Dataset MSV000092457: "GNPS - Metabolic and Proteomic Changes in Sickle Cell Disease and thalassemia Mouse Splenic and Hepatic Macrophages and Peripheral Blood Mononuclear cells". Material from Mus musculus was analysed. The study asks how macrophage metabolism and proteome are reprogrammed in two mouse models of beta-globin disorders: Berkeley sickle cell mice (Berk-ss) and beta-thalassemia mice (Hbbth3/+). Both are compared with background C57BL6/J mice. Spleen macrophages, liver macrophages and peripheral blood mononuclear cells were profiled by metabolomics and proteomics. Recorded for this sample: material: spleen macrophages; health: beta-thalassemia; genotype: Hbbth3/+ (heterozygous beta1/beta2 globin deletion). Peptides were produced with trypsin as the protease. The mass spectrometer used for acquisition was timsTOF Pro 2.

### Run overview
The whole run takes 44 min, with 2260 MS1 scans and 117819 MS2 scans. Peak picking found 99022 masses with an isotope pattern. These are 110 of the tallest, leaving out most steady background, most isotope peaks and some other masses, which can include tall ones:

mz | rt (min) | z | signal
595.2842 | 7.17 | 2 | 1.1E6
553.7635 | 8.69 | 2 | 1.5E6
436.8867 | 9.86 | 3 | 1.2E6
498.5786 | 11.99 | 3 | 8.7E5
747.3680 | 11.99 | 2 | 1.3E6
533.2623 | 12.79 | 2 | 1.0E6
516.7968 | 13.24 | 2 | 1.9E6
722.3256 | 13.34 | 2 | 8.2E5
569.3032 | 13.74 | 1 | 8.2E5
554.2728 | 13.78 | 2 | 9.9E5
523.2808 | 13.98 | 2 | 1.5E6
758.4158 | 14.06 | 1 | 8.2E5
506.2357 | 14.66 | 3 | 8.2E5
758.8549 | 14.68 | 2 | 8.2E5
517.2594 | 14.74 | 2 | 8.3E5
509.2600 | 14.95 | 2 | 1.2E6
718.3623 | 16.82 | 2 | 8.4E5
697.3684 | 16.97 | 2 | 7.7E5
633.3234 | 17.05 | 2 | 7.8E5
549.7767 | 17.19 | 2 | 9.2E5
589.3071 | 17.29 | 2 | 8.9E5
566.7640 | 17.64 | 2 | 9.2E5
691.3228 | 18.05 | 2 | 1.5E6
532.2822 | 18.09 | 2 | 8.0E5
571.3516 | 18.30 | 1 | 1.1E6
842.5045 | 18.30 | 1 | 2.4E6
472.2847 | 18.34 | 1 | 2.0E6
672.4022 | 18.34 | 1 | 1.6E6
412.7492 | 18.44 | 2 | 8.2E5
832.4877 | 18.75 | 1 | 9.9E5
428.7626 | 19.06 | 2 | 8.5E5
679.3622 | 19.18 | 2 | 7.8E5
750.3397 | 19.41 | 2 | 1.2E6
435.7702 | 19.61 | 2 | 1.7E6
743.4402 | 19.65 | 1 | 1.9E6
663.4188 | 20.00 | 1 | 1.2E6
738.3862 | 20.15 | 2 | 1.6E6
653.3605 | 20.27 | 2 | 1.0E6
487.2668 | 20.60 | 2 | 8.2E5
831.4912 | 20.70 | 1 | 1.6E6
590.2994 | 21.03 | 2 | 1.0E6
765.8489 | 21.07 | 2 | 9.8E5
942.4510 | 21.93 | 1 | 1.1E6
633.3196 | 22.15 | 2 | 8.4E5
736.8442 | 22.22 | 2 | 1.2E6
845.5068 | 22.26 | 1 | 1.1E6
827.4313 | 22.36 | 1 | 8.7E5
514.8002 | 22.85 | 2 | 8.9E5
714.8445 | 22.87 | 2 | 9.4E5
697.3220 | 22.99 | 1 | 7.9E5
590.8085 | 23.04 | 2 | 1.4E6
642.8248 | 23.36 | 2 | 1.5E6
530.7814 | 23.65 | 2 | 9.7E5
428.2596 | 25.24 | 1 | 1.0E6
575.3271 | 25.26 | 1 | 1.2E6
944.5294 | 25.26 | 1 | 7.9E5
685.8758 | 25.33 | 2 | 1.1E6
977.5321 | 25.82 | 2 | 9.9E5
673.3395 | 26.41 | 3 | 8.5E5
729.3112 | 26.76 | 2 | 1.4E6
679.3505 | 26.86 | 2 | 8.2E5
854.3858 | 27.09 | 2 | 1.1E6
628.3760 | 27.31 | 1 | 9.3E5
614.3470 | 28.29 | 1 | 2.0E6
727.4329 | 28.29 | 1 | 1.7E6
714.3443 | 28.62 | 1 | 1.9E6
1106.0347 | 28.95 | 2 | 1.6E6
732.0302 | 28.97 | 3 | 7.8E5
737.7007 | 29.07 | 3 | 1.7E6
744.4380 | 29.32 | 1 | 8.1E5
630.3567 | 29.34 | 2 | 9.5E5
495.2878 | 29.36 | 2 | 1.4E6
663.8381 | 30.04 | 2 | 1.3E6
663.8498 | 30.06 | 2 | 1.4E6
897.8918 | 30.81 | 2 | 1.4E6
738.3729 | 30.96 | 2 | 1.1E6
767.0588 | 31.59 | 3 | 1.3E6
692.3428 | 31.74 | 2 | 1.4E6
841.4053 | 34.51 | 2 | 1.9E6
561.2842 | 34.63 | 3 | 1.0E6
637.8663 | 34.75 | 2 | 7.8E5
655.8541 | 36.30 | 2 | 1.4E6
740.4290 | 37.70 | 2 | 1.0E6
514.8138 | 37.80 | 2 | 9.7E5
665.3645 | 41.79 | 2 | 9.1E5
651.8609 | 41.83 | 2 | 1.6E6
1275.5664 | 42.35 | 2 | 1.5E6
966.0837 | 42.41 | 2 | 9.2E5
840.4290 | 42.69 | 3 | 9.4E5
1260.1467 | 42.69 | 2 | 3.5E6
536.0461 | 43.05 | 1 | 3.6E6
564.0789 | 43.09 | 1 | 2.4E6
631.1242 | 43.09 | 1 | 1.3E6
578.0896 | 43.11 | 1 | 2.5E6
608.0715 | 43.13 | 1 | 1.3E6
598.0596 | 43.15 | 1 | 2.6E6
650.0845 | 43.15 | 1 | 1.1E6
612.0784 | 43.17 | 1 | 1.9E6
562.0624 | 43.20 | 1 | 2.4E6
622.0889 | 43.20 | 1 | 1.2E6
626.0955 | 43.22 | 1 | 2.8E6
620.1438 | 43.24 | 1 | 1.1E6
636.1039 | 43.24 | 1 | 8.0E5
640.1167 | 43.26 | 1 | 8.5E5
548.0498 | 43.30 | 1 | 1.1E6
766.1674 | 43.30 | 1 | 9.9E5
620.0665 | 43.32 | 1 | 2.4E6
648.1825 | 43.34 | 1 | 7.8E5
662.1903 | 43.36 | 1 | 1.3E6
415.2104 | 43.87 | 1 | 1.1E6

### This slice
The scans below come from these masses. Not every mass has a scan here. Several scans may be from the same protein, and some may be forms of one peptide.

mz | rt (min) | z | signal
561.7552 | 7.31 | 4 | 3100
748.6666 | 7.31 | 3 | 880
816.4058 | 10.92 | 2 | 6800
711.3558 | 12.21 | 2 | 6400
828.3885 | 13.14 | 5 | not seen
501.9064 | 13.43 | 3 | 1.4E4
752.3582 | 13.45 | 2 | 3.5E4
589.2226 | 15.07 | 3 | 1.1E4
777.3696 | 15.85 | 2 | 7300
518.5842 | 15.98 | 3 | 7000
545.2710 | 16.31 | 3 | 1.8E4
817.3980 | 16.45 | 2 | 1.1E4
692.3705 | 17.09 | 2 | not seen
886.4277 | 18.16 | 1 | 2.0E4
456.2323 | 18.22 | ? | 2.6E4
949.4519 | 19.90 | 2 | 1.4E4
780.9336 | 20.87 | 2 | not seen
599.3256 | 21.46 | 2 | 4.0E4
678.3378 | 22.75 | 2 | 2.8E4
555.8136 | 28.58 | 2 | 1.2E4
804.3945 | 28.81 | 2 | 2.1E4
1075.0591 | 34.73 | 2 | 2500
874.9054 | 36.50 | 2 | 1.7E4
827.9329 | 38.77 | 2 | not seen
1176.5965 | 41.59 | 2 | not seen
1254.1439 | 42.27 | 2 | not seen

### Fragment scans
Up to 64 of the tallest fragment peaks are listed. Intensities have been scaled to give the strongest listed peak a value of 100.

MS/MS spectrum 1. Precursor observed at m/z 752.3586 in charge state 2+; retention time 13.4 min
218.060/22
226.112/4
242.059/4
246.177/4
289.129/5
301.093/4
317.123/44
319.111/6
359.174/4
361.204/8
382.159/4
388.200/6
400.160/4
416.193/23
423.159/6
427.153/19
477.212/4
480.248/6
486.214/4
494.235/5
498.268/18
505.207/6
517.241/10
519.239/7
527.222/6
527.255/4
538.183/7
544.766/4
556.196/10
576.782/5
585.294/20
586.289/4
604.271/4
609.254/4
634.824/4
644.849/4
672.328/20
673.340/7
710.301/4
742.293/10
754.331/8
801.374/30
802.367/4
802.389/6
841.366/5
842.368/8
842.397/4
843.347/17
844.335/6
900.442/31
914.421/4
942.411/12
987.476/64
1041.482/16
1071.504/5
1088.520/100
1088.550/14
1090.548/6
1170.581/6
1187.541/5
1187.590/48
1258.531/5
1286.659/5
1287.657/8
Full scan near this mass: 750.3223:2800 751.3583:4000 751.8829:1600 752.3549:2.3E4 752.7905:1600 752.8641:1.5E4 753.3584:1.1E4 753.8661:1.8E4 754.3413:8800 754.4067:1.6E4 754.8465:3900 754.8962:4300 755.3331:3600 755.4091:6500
Fragment ions: b2 218.06, y2 246.18, a3 289.13, b3 317.12, internal-C(+57.02)VV 359.17, y3 361.20, a4 388.20, b4 416.19, internal-SSHD 427.15, y4-H2O 480.25, y9^2+ 494.24, y4 498.27, b5 517.24, y10^2+ 544.77, y5 585.29, b6 604.27, y12-H2O^2+ 634.82, y6 672.33, y7 801.37, y8 900.44, y9 987.48, y10-NH3 1071.50, y10 1088.52, y11-NH3 1170.58, y11 1187.59, b12 1258.53, y12 1286.66
First choice: GC(+57.02)VVTSVESSHDVK
Posterior probability: 0.99
Source protein: Pleckstrin (Plek, Q9JHK5)

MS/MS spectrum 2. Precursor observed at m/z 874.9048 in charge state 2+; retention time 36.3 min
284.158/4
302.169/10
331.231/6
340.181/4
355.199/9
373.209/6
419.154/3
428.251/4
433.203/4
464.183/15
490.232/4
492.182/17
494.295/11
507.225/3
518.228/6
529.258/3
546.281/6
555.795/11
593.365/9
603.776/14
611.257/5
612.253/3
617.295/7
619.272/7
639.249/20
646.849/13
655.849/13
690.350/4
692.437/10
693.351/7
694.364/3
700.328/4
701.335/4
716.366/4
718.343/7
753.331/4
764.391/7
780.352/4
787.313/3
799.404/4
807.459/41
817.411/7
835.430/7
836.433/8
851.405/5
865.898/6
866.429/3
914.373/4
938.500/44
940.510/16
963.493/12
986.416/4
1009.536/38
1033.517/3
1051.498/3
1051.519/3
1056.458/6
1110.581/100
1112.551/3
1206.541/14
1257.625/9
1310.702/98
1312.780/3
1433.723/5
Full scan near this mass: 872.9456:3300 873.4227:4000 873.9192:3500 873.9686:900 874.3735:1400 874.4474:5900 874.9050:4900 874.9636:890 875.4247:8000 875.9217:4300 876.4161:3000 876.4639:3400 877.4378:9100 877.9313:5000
Fragment ions: y3 433.20, b4 492.18, y4-NH3 529.26, y4 546.28, a5 611.26, b5 639.25, y5 693.35, y6 764.39, y7-H2O 817.41, y7 835.43, y7 13C 836.43, precursor-H2O^2+ 865.90, b7 914.37, y8 963.49, b9 1056.46, y10 1257.63
First choice: (-17.03)-QQDHFFQAAFLEER
Posterior probability: 0.99
Source protein: Pleckstrin (Plek, Q9JHK5)

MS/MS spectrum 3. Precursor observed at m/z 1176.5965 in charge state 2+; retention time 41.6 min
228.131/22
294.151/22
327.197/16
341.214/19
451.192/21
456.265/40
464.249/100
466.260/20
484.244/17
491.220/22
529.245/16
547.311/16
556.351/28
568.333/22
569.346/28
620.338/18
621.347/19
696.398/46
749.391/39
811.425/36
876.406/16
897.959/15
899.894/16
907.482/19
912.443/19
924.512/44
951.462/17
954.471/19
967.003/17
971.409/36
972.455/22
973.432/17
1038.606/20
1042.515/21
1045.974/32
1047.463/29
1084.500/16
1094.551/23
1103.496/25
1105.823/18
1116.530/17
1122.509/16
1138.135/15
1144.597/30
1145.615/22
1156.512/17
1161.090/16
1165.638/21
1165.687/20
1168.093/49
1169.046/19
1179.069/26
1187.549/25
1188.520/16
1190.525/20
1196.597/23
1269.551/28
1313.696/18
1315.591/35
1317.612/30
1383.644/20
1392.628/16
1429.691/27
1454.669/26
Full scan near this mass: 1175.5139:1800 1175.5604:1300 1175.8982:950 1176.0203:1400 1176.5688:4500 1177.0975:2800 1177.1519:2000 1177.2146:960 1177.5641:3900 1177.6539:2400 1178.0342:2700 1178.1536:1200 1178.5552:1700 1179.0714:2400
Fragment ions: b2 228.13, y2 294.15, b3 341.21, y4 464.25, b5 568.33, y6 620.34, b6 696.40, y7 749.39, b7 811.43, b8-NH3 907.48, y8 912.44, b8 924.51, precursor-CH4SO^2+ 1144.60, b10 1165.64, precursor-NH3^2+ 1168.09, y10 1187.55, y11 1315.59
First choice: VQLNIQDLLQM(+15.99)QYEGVAVM(+15.99)K
Posterior probability: 0.99
Source protein: Ras GTPase-activating-like protein IQGAP2 (Iqgap2, Q3UQ44)

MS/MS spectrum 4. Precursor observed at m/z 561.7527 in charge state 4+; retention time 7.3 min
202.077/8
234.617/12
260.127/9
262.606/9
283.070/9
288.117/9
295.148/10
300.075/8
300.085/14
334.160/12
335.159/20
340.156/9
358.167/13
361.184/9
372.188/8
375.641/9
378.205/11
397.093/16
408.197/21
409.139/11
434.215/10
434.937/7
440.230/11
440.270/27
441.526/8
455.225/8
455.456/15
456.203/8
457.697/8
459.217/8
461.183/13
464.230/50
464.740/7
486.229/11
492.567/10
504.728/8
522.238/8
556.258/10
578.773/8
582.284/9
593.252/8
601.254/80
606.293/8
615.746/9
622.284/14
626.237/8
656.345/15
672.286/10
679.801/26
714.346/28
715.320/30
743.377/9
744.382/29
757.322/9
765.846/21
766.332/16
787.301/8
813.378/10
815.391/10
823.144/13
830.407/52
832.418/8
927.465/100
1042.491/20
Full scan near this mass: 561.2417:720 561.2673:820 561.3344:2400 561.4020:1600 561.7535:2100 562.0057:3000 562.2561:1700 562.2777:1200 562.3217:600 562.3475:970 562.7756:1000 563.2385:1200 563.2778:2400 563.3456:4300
Fragment ions: b4-H2O^2+ 234.62, internal-TAD 288.12, y2-NH3 295.15, b3 372.19, b7^2+ 408.20, y3 440.27, y8-H2O^2+ 455.23, y8^2+ 464.23, b4 486.23, y10^2+ 578.77, b11-NH3^2+ 593.25, b5 601.25, y11^2+ 622.28, y5 656.35, y12^2+ 679.80, b6 714.35, y13^2+ 715.32, y6 743.38, y14-NH3^2+ 757.32, y14^2+ 765.85, y7-NH3 813.38, b7 815.39, y7 830.41, y8 927.47, y9 1042.49
First choice: NEKNDITADSNDPSSTDKHR
Posterior probability: 0.99
Source protein: MKIAA3013 protein (Scaf11, Q6ZPE9)

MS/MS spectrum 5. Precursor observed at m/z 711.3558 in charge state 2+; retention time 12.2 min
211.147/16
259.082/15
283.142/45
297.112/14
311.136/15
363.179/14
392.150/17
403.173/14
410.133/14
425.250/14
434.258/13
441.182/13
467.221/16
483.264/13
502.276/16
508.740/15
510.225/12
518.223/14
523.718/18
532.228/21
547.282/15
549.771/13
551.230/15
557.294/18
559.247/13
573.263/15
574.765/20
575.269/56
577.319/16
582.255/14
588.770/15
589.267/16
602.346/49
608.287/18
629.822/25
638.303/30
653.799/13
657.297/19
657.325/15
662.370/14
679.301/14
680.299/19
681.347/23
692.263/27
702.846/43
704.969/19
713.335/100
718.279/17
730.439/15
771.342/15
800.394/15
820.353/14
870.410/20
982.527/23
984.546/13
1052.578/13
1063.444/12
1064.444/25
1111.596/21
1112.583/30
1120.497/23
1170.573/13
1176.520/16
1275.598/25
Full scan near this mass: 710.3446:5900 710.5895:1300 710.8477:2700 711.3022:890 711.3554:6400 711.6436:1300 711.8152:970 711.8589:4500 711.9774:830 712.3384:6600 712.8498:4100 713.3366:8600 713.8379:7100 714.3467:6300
Fragment ions: a2 283.14, b2 311.14, y7-H2O^2+ 425.25, y7^2+ 434.26, y8-NH3^2+ 483.26, internal-EDHK 510.23, b8-NH3^2+ 523.72, b8^2+ 532.23, y9-H2O^2+ 547.28, b9^2+ 588.77, b9^2+ 13C 589.27, y5 602.35, y10^2+ 629.82, b10^2+ 638.30, b5 692.26, precursor-NH3^2+ 702.85, y6 730.44, b6 820.35, y8 982.53, b8 1063.44, y9 1111.60, b9 1176.52, b10 1275.60
First choice: YFEDHKNEIVK
Posterior probability: 0.99
Source protein: Ras GTPase-activating-like protein IQGAP2 (Iqgap2, Q3UQ44)

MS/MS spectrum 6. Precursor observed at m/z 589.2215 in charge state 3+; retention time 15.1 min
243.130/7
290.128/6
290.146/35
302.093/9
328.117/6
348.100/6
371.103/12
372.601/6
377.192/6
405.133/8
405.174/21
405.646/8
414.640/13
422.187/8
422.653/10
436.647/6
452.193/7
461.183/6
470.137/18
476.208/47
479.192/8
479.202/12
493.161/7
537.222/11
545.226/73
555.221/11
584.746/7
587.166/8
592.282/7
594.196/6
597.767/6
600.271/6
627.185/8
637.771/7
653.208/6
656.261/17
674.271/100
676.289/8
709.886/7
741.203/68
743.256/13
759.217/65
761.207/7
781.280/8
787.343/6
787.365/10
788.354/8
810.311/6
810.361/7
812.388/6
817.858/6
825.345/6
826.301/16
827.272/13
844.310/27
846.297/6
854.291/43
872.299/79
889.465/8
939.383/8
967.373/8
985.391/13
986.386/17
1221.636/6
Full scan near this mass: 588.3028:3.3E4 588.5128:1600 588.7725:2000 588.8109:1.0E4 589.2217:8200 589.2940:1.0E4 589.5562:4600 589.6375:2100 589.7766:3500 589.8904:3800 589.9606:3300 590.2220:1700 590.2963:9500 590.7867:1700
Fragment ions: b5^2+ 290.15, y6-H2O^2+ 405.13, b8-H2O^2+ 461.18, y9^2+ 594.20, b7 825.35, y6 827.27, b8 939.38
First choice: FSTKDMDNDNC(+57.02)MC(+57.02)K
Posterior probability: 0.60
Could also be: anything else (prob. 0.40)
Source protein: Angiopoietin-4 (Angpt4, Q9WVH6), if the peptide is right

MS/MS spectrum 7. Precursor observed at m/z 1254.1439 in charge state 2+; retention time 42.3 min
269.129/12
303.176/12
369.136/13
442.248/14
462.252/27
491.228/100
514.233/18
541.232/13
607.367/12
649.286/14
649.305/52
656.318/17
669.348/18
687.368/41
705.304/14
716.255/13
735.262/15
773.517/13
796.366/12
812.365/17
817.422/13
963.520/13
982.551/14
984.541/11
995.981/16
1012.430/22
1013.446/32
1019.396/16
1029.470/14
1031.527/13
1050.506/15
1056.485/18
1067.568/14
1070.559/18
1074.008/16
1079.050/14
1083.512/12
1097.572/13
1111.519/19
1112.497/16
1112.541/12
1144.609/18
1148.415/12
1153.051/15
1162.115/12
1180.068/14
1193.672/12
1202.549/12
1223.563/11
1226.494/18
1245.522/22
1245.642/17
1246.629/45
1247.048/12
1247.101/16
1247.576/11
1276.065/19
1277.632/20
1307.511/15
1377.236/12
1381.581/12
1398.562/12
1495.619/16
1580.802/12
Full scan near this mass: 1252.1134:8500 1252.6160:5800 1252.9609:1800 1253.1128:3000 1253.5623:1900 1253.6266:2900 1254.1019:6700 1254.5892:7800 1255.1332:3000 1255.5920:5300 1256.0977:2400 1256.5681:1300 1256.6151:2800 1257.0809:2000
Fragment ions: y4 462.25, y7-H2O 669.35, y7 687.37, y20-H2O^2+ 1031.53, precursor-NH3^2+ 1245.64, y12 1277.63
First choice: QEGLMISASLLSEGYLQPAGDLSK
Posterior probability: 0.60
Could also be: anything else (prob. 0.40)
Source protein: Pleckstrin (Plek, Q9JHK5), if the peptide is right

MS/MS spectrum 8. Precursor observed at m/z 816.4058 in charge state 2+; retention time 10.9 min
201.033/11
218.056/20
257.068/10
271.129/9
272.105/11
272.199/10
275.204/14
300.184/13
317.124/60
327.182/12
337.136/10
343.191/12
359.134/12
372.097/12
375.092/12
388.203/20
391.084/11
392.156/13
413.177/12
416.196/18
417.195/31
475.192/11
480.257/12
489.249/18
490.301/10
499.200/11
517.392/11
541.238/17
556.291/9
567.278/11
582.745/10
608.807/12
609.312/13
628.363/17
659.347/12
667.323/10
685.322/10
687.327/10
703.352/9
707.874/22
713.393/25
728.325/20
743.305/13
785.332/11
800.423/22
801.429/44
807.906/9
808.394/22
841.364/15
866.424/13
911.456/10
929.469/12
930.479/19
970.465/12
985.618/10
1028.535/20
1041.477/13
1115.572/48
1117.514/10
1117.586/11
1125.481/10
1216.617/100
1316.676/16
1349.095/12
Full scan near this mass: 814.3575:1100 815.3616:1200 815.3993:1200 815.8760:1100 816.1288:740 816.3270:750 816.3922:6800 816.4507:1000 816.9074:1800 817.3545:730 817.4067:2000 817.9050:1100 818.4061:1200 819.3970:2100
Against scan 1, the neutral mass is about 128.09 Da heavier. The peaks in common include scan 1's b2, b3 and b4. Moved by the same mass: that scan's y5 to 713.39 (y6 here), y6 to 800.42 (y7 here), y7 to 929.47 (y8 here), y8 to 1028.54 (y9 here), y9 to 1115.57 (y10 here).
Fragment ions: b2 218.06, y2 275.20, b3 317.12, a4 388.20, b4 416.20, internal-TSVE 417.20, internal-HDVK 480.26, y11^2+ 608.81, y11^2+ 13C 609.31, b7-H2O 685.32, b7 703.35, y13^2+ 707.87, y6 713.39, y7 800.42, precursor-NH3^2+ 807.91, y8-H2O 911.46, y8 929.47, y9 1028.54, y10 1115.57, b11-H2O 1125.48, y11 1216.62
First choice: GC(+57.02)VVTSVESSHDVKK
Posterior probability: 0.99
Source protein: Pleckstrin (Plek, Q9JHK5)

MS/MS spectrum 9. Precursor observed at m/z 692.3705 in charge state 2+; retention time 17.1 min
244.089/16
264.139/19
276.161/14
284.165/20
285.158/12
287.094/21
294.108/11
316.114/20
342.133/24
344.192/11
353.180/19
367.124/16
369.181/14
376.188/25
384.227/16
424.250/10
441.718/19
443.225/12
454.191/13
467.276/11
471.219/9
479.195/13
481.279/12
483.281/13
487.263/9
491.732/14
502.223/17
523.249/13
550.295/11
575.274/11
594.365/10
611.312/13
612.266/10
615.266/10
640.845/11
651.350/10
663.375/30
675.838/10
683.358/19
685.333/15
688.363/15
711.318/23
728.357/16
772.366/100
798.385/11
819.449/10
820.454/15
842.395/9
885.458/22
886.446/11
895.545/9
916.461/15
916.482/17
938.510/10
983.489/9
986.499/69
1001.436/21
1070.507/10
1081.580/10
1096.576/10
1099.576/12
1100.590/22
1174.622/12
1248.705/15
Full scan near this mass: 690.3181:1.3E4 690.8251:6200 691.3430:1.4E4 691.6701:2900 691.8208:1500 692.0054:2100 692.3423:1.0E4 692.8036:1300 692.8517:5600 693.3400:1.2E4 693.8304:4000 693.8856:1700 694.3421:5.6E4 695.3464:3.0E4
Fragment ions: b3 285.16, y3 376.19, y8^2+ 443.23, b5-H2O 481.28, y10^2+ 550.30, b6-H2O 594.37, precursor-H2O^2+ 683.36, y6 685.33, y7 772.37, b8-NH3 819.45, y8 885.46, y9 986.50, y10-H2O 1081.58, y10 1099.58
First choice: NGILTISHATSNR
Posterior probability: 0.99
Source protein: Arf-GAP with SH3 domain, ANK repeat and PH domain-containing protein 1 (Asap1, Q9QWY8)

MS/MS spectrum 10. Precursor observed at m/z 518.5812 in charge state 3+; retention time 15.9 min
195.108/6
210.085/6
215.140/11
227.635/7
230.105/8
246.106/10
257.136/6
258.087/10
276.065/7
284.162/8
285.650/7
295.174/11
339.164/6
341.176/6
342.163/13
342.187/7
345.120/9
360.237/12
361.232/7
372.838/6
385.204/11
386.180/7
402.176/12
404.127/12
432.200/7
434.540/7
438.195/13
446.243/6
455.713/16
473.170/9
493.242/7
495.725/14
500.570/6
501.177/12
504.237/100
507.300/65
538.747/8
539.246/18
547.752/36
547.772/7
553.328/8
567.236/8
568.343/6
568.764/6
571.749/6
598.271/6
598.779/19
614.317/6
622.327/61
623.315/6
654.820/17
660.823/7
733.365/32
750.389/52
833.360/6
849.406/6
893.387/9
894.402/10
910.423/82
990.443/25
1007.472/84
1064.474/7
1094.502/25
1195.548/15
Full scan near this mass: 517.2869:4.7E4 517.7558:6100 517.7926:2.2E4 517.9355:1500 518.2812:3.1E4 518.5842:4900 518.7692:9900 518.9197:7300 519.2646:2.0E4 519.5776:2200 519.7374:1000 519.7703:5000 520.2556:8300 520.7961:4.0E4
Fragment ions: internal-TL 215.14, b3 246.11, internal-PC(+57.02) 258.09, b4-H2O 341.18, internal-SPC(+57.02) 345.12, y3 360.24, y7^2+ 455.71, y8-NH3^2+ 495.73, internal-PC(+57.02)QD 501.18, y8^2+ 504.24, y4 507.30, y9-H2O^2+ 538.75, y9-NH3^2+ 539.25, y9^2+ 547.75, y10^2+ 598.27, y5 622.33, y11^2+ 654.82, y6-NH3 733.37, y6 750.39, y7-NH3 893.39, y7 910.42, y8-NH3 990.44, y8 1007.47, y9 1094.50, y10 1195.55
First choice: GSTLTSPC(+57.02)QDFGKR
Posterior probability: 0.99
Source protein: Pleckstrin (Plek, Q9JHK5)

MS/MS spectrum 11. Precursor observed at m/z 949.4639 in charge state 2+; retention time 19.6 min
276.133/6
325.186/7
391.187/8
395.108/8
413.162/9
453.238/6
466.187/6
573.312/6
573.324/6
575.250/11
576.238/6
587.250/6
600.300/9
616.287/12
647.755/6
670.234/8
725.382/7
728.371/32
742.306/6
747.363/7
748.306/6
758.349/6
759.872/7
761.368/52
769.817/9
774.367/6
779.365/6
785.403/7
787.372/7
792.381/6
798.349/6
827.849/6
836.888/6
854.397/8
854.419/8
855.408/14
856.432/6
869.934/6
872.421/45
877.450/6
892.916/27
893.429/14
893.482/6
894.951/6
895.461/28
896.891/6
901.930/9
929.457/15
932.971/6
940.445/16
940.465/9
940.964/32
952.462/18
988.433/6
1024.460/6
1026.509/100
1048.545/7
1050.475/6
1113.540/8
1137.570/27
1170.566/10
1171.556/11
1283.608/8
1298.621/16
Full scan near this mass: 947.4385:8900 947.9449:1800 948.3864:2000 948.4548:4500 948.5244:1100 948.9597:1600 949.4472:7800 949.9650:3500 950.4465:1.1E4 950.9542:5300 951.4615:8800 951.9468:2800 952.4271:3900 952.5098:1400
Fragment ions: internal-QF 276.13, b3 325.19, b4 453.24, b6 728.37, y7 761.37, b7 785.40, y15^2+ 787.37, b8-H2O 854.42, b8-NH3 855.41, b8 872.42, y17^2+ 892.92, y9 929.46, precursor-H2O^2+ 940.47, precursor-NH3^2+ 940.96, b9-NH3 952.46, y10 1026.51, y11 1113.54, b11 1137.57, y12 1170.57, y13 1298.62
First choice: IPNQFQGSPPAPSDESVK
Posterior probability: 0.99
Source protein: Heme-binding protein 1 (Hebp1, Q9R257)

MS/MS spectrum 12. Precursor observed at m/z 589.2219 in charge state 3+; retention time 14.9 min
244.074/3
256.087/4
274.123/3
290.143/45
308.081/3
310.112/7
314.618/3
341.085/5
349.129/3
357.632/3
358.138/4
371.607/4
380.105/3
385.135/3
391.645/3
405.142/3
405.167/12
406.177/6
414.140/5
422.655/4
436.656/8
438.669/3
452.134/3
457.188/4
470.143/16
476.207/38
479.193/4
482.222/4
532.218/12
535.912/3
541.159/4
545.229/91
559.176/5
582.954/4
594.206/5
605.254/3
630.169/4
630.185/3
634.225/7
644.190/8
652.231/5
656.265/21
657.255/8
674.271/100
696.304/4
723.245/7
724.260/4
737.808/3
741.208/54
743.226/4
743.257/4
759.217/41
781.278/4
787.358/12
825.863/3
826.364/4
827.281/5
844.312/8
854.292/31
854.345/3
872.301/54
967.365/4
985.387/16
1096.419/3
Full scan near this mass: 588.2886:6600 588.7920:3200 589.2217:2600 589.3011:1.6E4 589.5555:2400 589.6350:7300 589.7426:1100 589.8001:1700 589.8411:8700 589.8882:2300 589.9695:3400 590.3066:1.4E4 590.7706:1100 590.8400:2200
Fragment ions: b5^2+ 290.14, y6-H2O^2+ 405.14, y6^2+ 414.14, y9^2+ 594.21, y6 827.28
First choice: FSTKDMDNDNC(+57.02)MC(+57.02)K
Posterior probability: 0.60
Could also be: anything else (prob. 0.40)
Source protein: Angiopoietin-4 (Angpt4, Q9WVH6), if the peptide is right

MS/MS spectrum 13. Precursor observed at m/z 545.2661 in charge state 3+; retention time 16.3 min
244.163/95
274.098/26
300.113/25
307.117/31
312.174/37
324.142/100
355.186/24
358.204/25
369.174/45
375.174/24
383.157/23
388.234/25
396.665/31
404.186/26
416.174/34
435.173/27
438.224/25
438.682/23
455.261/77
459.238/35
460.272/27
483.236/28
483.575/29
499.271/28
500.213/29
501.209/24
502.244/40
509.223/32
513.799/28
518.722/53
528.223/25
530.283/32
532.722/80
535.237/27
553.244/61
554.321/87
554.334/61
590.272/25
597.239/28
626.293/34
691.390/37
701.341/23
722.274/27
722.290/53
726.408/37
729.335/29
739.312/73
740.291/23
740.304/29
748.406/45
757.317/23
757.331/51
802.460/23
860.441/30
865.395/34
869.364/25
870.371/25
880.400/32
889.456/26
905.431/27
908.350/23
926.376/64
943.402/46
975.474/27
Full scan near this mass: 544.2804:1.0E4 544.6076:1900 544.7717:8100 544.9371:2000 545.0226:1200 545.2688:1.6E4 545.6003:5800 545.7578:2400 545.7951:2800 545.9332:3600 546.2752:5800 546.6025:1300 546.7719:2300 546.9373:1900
Fragment ions: y2 244.16, b2 324.14, y3 358.20, internal-QTAD 416.17, b3-NH3 435.17, y4-NH3 438.22, y4 455.26, y13^3+ 483.24, y13^3+ 13C 483.58, b4-H2O 535.24, b4 553.24, y5 554.33, b10^2+ 590.27, y6 691.39, b6-NH3 722.29, b6 739.31, y7 748.41, b7-NH3 869.36, b7-NH3 13C 870.37, b8-NH3 926.38, b8 943.40
First choice: WHQTADFGHVPNPK
Posterior probability: 0.99
Source protein: Sialate O-acetylesterase (Siae, P70665)

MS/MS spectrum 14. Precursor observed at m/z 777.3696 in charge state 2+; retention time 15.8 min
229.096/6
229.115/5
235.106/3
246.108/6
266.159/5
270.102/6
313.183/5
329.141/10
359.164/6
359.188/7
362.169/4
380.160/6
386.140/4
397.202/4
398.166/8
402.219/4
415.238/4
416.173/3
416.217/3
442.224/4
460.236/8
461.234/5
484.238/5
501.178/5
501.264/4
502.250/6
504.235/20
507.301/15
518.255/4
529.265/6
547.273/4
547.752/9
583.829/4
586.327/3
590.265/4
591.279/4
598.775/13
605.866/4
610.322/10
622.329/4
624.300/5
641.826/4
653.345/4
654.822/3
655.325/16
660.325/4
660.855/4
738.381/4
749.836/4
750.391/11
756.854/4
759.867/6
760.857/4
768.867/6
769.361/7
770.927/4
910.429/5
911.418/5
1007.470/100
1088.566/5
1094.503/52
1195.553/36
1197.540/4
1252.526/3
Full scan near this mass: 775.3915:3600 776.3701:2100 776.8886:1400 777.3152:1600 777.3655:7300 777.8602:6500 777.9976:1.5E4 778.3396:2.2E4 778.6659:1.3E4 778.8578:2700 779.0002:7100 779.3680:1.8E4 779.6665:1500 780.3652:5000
The same neutral mass as scan 10, in a different charge state and at about the same time. Shared peaks include scan 10's y6, y7, y8, y8^2+, y9, y9^2+, y10 and y11^2+.
Fragment ions: b3 246.11, b4 359.19, b5-H2O 442.22, b5 460.24, internal-PC(+57.02)QD 501.18, y8^2+ 504.24, y4 507.30, b6-H2O 529.27, b6 547.27, y9^2+ 547.75, y5 622.33, y11^2+ 654.82, y6 750.39, precursor-NH3^2+ 768.87, y7 910.43, y8 1007.47, y9 1094.50, y10 1195.55
First choice: GSTLTSPC(+57.02)QDFGKR
Posterior probability: 0.99
Source protein: Pleckstrin (Plek, Q9JHK5)

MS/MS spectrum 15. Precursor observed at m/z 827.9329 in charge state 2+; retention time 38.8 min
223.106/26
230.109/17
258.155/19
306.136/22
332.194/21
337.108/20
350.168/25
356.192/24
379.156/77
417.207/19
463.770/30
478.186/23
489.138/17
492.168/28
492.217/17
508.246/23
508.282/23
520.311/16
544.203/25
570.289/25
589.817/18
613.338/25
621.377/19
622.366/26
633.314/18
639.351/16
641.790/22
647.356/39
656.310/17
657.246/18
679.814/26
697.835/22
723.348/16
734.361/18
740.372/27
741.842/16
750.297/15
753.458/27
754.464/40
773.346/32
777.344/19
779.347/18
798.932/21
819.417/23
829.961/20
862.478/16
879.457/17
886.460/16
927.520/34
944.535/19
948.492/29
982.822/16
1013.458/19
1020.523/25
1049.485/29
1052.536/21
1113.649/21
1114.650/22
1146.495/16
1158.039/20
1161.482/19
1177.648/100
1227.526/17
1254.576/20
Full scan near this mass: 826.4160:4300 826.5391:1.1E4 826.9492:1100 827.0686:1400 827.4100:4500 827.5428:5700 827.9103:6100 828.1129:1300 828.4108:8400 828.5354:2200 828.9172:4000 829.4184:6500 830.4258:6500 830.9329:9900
Fragment ions: a2 223.11, b3 379.16, y4 508.28, y5 621.38, precursor-NH3^2+ 819.42, y10 1177.65
First choice: SYQVPM(+15.99)LAQLSVFR
Posterior probability: 0.90
Source protein: Glia-derived nexin (Serpine2, Q07235)

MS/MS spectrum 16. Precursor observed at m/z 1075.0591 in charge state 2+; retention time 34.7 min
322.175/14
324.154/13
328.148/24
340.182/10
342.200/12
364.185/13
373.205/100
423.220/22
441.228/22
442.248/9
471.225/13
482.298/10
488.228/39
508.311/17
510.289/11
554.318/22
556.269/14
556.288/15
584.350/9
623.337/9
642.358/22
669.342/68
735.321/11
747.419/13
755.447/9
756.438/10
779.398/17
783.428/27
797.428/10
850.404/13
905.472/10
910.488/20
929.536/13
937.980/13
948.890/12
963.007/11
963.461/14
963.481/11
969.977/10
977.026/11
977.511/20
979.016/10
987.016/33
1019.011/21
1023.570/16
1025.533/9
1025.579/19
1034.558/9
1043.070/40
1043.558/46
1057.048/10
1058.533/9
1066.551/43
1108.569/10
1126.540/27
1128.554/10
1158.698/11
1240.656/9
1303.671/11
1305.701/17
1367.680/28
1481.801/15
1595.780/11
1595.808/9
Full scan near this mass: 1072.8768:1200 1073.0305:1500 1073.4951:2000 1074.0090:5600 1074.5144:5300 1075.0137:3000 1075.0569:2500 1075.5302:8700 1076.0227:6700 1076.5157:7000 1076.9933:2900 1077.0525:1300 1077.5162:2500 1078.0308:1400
Fragment ions: b3-H2O 322.18, internal-PET 328.15, b3 340.18, internal-IDL 342.20, internal-YLS 364.19, y3 373.21, b4-H2O 423.22, b4 441.23, y4 488.23, b5 554.32, b6 669.34, y7 850.40, y16^2+ 905.47, b9 910.49, y8 963.48, y17^2+ 969.98, b10 1023.57, precursor-NH3^2+ 1066.55, y9 1126.54, y12 1367.68, y14 1595.81
First choice: LPETIDLGALYLSM(+15.99)KDPEK
Posterior probability: 0.99
Source protein: Pleckstrin (Plek, Q9JHK5)

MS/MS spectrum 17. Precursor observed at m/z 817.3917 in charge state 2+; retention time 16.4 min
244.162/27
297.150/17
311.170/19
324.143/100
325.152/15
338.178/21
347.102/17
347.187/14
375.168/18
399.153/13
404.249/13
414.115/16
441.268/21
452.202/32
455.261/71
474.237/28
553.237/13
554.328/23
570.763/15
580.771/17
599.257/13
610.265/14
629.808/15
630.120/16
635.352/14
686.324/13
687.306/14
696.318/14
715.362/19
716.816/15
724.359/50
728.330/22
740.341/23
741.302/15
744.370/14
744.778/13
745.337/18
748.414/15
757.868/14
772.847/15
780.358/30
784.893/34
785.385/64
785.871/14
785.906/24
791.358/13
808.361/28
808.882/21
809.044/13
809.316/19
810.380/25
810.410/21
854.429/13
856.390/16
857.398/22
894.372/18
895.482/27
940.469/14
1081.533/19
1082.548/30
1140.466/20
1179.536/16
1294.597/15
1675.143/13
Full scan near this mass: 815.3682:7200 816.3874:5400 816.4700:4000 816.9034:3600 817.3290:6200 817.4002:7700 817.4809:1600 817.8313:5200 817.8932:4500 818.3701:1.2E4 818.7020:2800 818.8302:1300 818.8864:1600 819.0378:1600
The same neutral mass as scan 13, at another charge and at about the same time. Recurring here: that scan's b2, y2, y4, y5 and y7.
Fragment ions: y2 244.16, internal-VPN 311.17, b2 324.14, b3 452.20, y4 455.26, y5 554.33, b12-NH3^2+ 687.31, y13-H2O^2+ 715.36, y13^2+ 724.36, y7 748.41, precursor-NH3^2+ 808.88, y8 895.48, y10 1081.53, b10 1179.54
First choice: WHQTADFGHVPNPK
Posterior probability: 0.99
Source protein: Sialate O-acetylesterase (Siae, P70665)

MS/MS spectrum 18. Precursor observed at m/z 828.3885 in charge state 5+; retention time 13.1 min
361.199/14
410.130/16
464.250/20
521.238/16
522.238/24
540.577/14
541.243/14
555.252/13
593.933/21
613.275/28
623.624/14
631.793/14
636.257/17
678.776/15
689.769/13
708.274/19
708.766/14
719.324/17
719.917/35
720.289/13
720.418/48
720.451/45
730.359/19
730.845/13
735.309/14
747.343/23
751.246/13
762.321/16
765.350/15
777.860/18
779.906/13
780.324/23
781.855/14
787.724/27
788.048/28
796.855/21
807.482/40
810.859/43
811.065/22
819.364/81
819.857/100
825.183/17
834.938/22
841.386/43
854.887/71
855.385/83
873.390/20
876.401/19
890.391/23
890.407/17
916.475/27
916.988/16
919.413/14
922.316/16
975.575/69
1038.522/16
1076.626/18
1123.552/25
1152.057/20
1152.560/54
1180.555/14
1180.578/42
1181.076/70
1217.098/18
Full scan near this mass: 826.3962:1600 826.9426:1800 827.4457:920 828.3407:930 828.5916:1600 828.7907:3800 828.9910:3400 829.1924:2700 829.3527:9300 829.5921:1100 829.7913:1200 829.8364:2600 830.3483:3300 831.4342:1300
Fragment ions: no assignments
First choice: unknown

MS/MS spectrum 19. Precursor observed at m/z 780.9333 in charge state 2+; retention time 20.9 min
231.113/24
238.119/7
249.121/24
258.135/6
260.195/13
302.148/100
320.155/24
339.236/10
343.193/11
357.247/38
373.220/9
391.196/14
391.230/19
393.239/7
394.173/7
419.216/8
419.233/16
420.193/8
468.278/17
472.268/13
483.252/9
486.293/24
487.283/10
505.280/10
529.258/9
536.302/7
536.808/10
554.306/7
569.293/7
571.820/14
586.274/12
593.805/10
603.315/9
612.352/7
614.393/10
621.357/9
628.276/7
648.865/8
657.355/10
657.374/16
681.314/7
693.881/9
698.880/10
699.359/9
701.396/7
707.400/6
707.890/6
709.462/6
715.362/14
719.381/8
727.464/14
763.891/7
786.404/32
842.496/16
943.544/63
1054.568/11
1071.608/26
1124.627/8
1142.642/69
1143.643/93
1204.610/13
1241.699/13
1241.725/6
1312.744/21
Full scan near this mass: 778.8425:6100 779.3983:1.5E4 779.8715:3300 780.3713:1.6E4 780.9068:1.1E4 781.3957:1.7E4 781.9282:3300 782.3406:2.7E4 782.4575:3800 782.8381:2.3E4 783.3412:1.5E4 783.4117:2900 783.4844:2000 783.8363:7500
Fragment ions: b2-H2O 231.11, b2 249.12, y2 260.20, b3-H2O 302.15, b3 320.16, y3-H2O 339.24, y3 357.25, a4 391.23, b4 419.23, y4-H2O 468.28, y8^2+ 472.27, y4 486.29, y9^2+ 536.30, y9^2+ 13C 536.81, y10^2+ 571.82, b11-H2O^2+ 593.81, y11-H2O^2+ 612.35, y5 614.39, y11^2+ 621.36, b13-H2O^2+ 698.88, b13-NH3^2+ 699.36, y13^2+ 707.40, b13^2+ 707.89, y6-H2O 709.46, b7 719.38, y6 727.46, y7 842.50, y8 943.54, y9-NH3 1054.57, y9 1071.61, y10-H2O 1124.63, y10 1142.64, y10 13C 1143.64, b11 1204.61, y11 1241.70, y12 1312.74
First choice: FTAVAQTDLKEPLK
Posterior probability: 0.99
Source protein: Glia-derived nexin (Serpine2, Q07235)

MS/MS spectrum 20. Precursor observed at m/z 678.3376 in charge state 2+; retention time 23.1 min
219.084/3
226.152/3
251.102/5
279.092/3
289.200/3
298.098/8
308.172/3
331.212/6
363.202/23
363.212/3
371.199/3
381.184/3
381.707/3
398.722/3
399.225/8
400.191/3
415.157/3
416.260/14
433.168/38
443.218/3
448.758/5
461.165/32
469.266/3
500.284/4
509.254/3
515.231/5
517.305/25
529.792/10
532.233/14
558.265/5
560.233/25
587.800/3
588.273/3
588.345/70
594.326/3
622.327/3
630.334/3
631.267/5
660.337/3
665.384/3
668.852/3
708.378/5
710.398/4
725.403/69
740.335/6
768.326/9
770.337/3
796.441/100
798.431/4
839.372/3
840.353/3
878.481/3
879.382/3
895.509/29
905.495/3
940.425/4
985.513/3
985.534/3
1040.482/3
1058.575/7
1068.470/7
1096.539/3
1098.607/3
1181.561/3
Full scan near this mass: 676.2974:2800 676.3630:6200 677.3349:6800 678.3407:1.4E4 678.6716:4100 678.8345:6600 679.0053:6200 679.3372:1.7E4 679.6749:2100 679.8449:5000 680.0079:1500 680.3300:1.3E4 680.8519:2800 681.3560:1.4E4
Fragment ions: b3 298.10, internal-VAH 308.17, y6^2+ 363.20, internal-AHAT 381.18, y7^2+ 398.72, y3 416.26, a4 433.17, b4 461.17, y4-NH3 500.28, y4 517.31, y9^2+ 529.79, b5 560.23, y5 588.35, b6 631.27, y6-NH3 708.38, y6 725.40, a7 740.34, b7 768.33, y7 796.44, b8 839.37, y8-NH3 878.48, y8 895.51, b9 940.43, a10 1040.48, y9 1058.58, b10 1068.47, b11 1181.56
First choice: (-18.01)-EADYVAHATQLR
Posterior probability: 0.75
Could also be: anything else (prob. 0.25)
Source protein: Heme-binding protein 1 (Hebp1, Q9R257), if the peptide is right

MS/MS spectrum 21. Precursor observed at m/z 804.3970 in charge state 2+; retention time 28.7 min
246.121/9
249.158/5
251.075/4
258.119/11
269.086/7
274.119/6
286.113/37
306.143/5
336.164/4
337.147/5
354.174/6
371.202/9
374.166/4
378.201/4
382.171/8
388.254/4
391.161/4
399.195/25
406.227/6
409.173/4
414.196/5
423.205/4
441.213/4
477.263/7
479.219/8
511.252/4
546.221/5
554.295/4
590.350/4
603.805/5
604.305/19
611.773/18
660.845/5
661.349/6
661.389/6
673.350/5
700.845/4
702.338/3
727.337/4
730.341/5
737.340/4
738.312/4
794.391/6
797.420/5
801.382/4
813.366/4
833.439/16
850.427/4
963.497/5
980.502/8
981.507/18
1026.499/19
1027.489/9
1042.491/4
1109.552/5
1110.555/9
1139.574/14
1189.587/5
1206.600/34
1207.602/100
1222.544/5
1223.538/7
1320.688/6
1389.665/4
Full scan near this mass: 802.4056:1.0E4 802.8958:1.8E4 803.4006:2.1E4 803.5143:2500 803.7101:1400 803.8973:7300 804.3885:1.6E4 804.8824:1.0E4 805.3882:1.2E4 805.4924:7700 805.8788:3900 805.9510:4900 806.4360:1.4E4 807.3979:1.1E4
Fragment ions: b3 306.14, y3 388.25, y6 797.42, y8 1026.50, y9 1139.57, y11 1389.67
First choice: FASYIDNYM(+15.99)VLQK
Posterior probability: 0.90
Source protein: Sialate O-acetylesterase (Siae, P70665)
Apparently also in the isolation window: NGNLPEFGDAIATASK (2+, m/z 802.90): b3 286.11, b4 399.20, y4 406.23, y5 477.26, y6 590.35, y7 661.39, y9 833.44, y10 980.50, y12 1206.60

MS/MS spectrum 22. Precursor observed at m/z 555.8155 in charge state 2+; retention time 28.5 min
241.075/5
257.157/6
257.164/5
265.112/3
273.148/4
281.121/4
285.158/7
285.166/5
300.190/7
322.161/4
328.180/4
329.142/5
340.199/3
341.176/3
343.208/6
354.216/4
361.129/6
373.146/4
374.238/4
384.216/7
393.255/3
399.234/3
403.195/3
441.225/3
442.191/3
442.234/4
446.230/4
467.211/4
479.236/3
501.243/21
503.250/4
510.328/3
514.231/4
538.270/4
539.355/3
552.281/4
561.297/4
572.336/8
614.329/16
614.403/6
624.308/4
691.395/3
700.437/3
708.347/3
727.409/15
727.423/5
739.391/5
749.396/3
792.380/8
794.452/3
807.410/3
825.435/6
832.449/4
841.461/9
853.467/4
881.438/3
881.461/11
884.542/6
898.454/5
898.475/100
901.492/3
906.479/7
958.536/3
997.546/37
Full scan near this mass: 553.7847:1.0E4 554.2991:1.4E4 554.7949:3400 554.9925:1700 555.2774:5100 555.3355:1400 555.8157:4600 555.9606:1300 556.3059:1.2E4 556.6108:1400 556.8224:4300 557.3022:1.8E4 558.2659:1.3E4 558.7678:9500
Fragment ions: y7-NH3^2+ 441.23, y3 501.24, y4 614.33, y5 727.41, y6 841.46, y7-NH3 881.46, y7 898.48, y8 997.55
First choice: IVGNLLYYR
Posterior probability: 0.99
Source protein: Ras GTPase-activating-like protein IQGAP2 (Iqgap2, Q3UQ44)

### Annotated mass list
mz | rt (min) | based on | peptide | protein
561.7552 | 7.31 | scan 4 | NEKNDITADSNDPSSTDKHR | Scaf11
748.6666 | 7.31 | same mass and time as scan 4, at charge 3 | NEKNDITADSNDPSSTDKHR | Scaf11
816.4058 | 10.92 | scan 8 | GC(+57.02)VVTSVESSHDVKK | Plek
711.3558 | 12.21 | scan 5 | YFEDHKNEIVK | Iqgap2
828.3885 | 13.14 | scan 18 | not assigned | -
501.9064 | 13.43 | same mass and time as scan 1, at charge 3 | GC(+57.02)VVTSVESSHDVK | Plek
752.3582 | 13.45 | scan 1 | GC(+57.02)VVTSVESSHDVK | Plek
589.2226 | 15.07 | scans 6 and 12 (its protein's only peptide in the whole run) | FSTKDMDNDNC(+57.02)MC(+57.02)K (uncertain) | Angpt4, if the peptide is right (rests on one peptide)
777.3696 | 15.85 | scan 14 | GSTLTSPC(+57.02)QDFGKR | Plek
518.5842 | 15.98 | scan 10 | GSTLTSPC(+57.02)QDFGKR | Plek
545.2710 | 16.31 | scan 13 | WHQTADFGHVPNPK | Siae
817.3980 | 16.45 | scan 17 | WHQTADFGHVPNPK | Siae
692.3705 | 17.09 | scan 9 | NGILTISHATSNR | Asap1
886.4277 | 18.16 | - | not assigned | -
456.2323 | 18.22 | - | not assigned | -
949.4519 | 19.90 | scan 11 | IPNQFQGSPPAPSDESVK | Hebp1
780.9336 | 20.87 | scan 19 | FTAVAQTDLKEPLK | Serpine2
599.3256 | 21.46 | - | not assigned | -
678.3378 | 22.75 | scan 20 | (-18.01)-EADYVAHATQLR (uncertain) | Hebp1, if the peptide is right
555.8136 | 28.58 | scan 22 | IVGNLLYYR | Iqgap2
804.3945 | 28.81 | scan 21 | FASYIDNYM(+15.99)VLQK | Siae
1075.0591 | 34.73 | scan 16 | LPETIDLGALYLSM(+15.99)KDPEK | Plek
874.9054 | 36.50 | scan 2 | (-17.03)-QQDHFFQAAFLEER | Plek
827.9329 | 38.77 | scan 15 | SYQVPM(+15.99)LAQLSVFR | Serpine2
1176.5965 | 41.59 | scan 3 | VQLNIQDLLQM(+15.99)QYEGVAVM(+15.99)K | Iqgap2
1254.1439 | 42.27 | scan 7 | QEGLMISASLLSEGYLQPAGDLSK (uncertain) | Plek, if the peptide is right

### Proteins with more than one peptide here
- Scans 1, 2, 8, 10, 14 and 16: 5 peptides of Pleckstrin (Plek, Q9JHK5). These scans cover residues 52-65, 76-89, 120-138 and 294-308 of its 350 residues. Scan 7 may belong here too.
- Scans 3, 5 and 22: 3 peptides of Ras GTPase-activating-like protein IQGAP2 (Iqgap2, Q3UQ44). These scans cover residues 746-756, 1099-1107 and 1533-1552 of its 1575 residues.
- Scans 13, 17 and 21: 2 peptides of Sialate O-acetylesterase (Siae, P70665). These scans cover residues 28-40 and 367-380 of its 541 residues.
- Scans 15 and 19: 2 peptides of Glia-derived nexin (Serpine2, Q07235). These scans cover residues 214-227 and 296-309 of its 397 residues.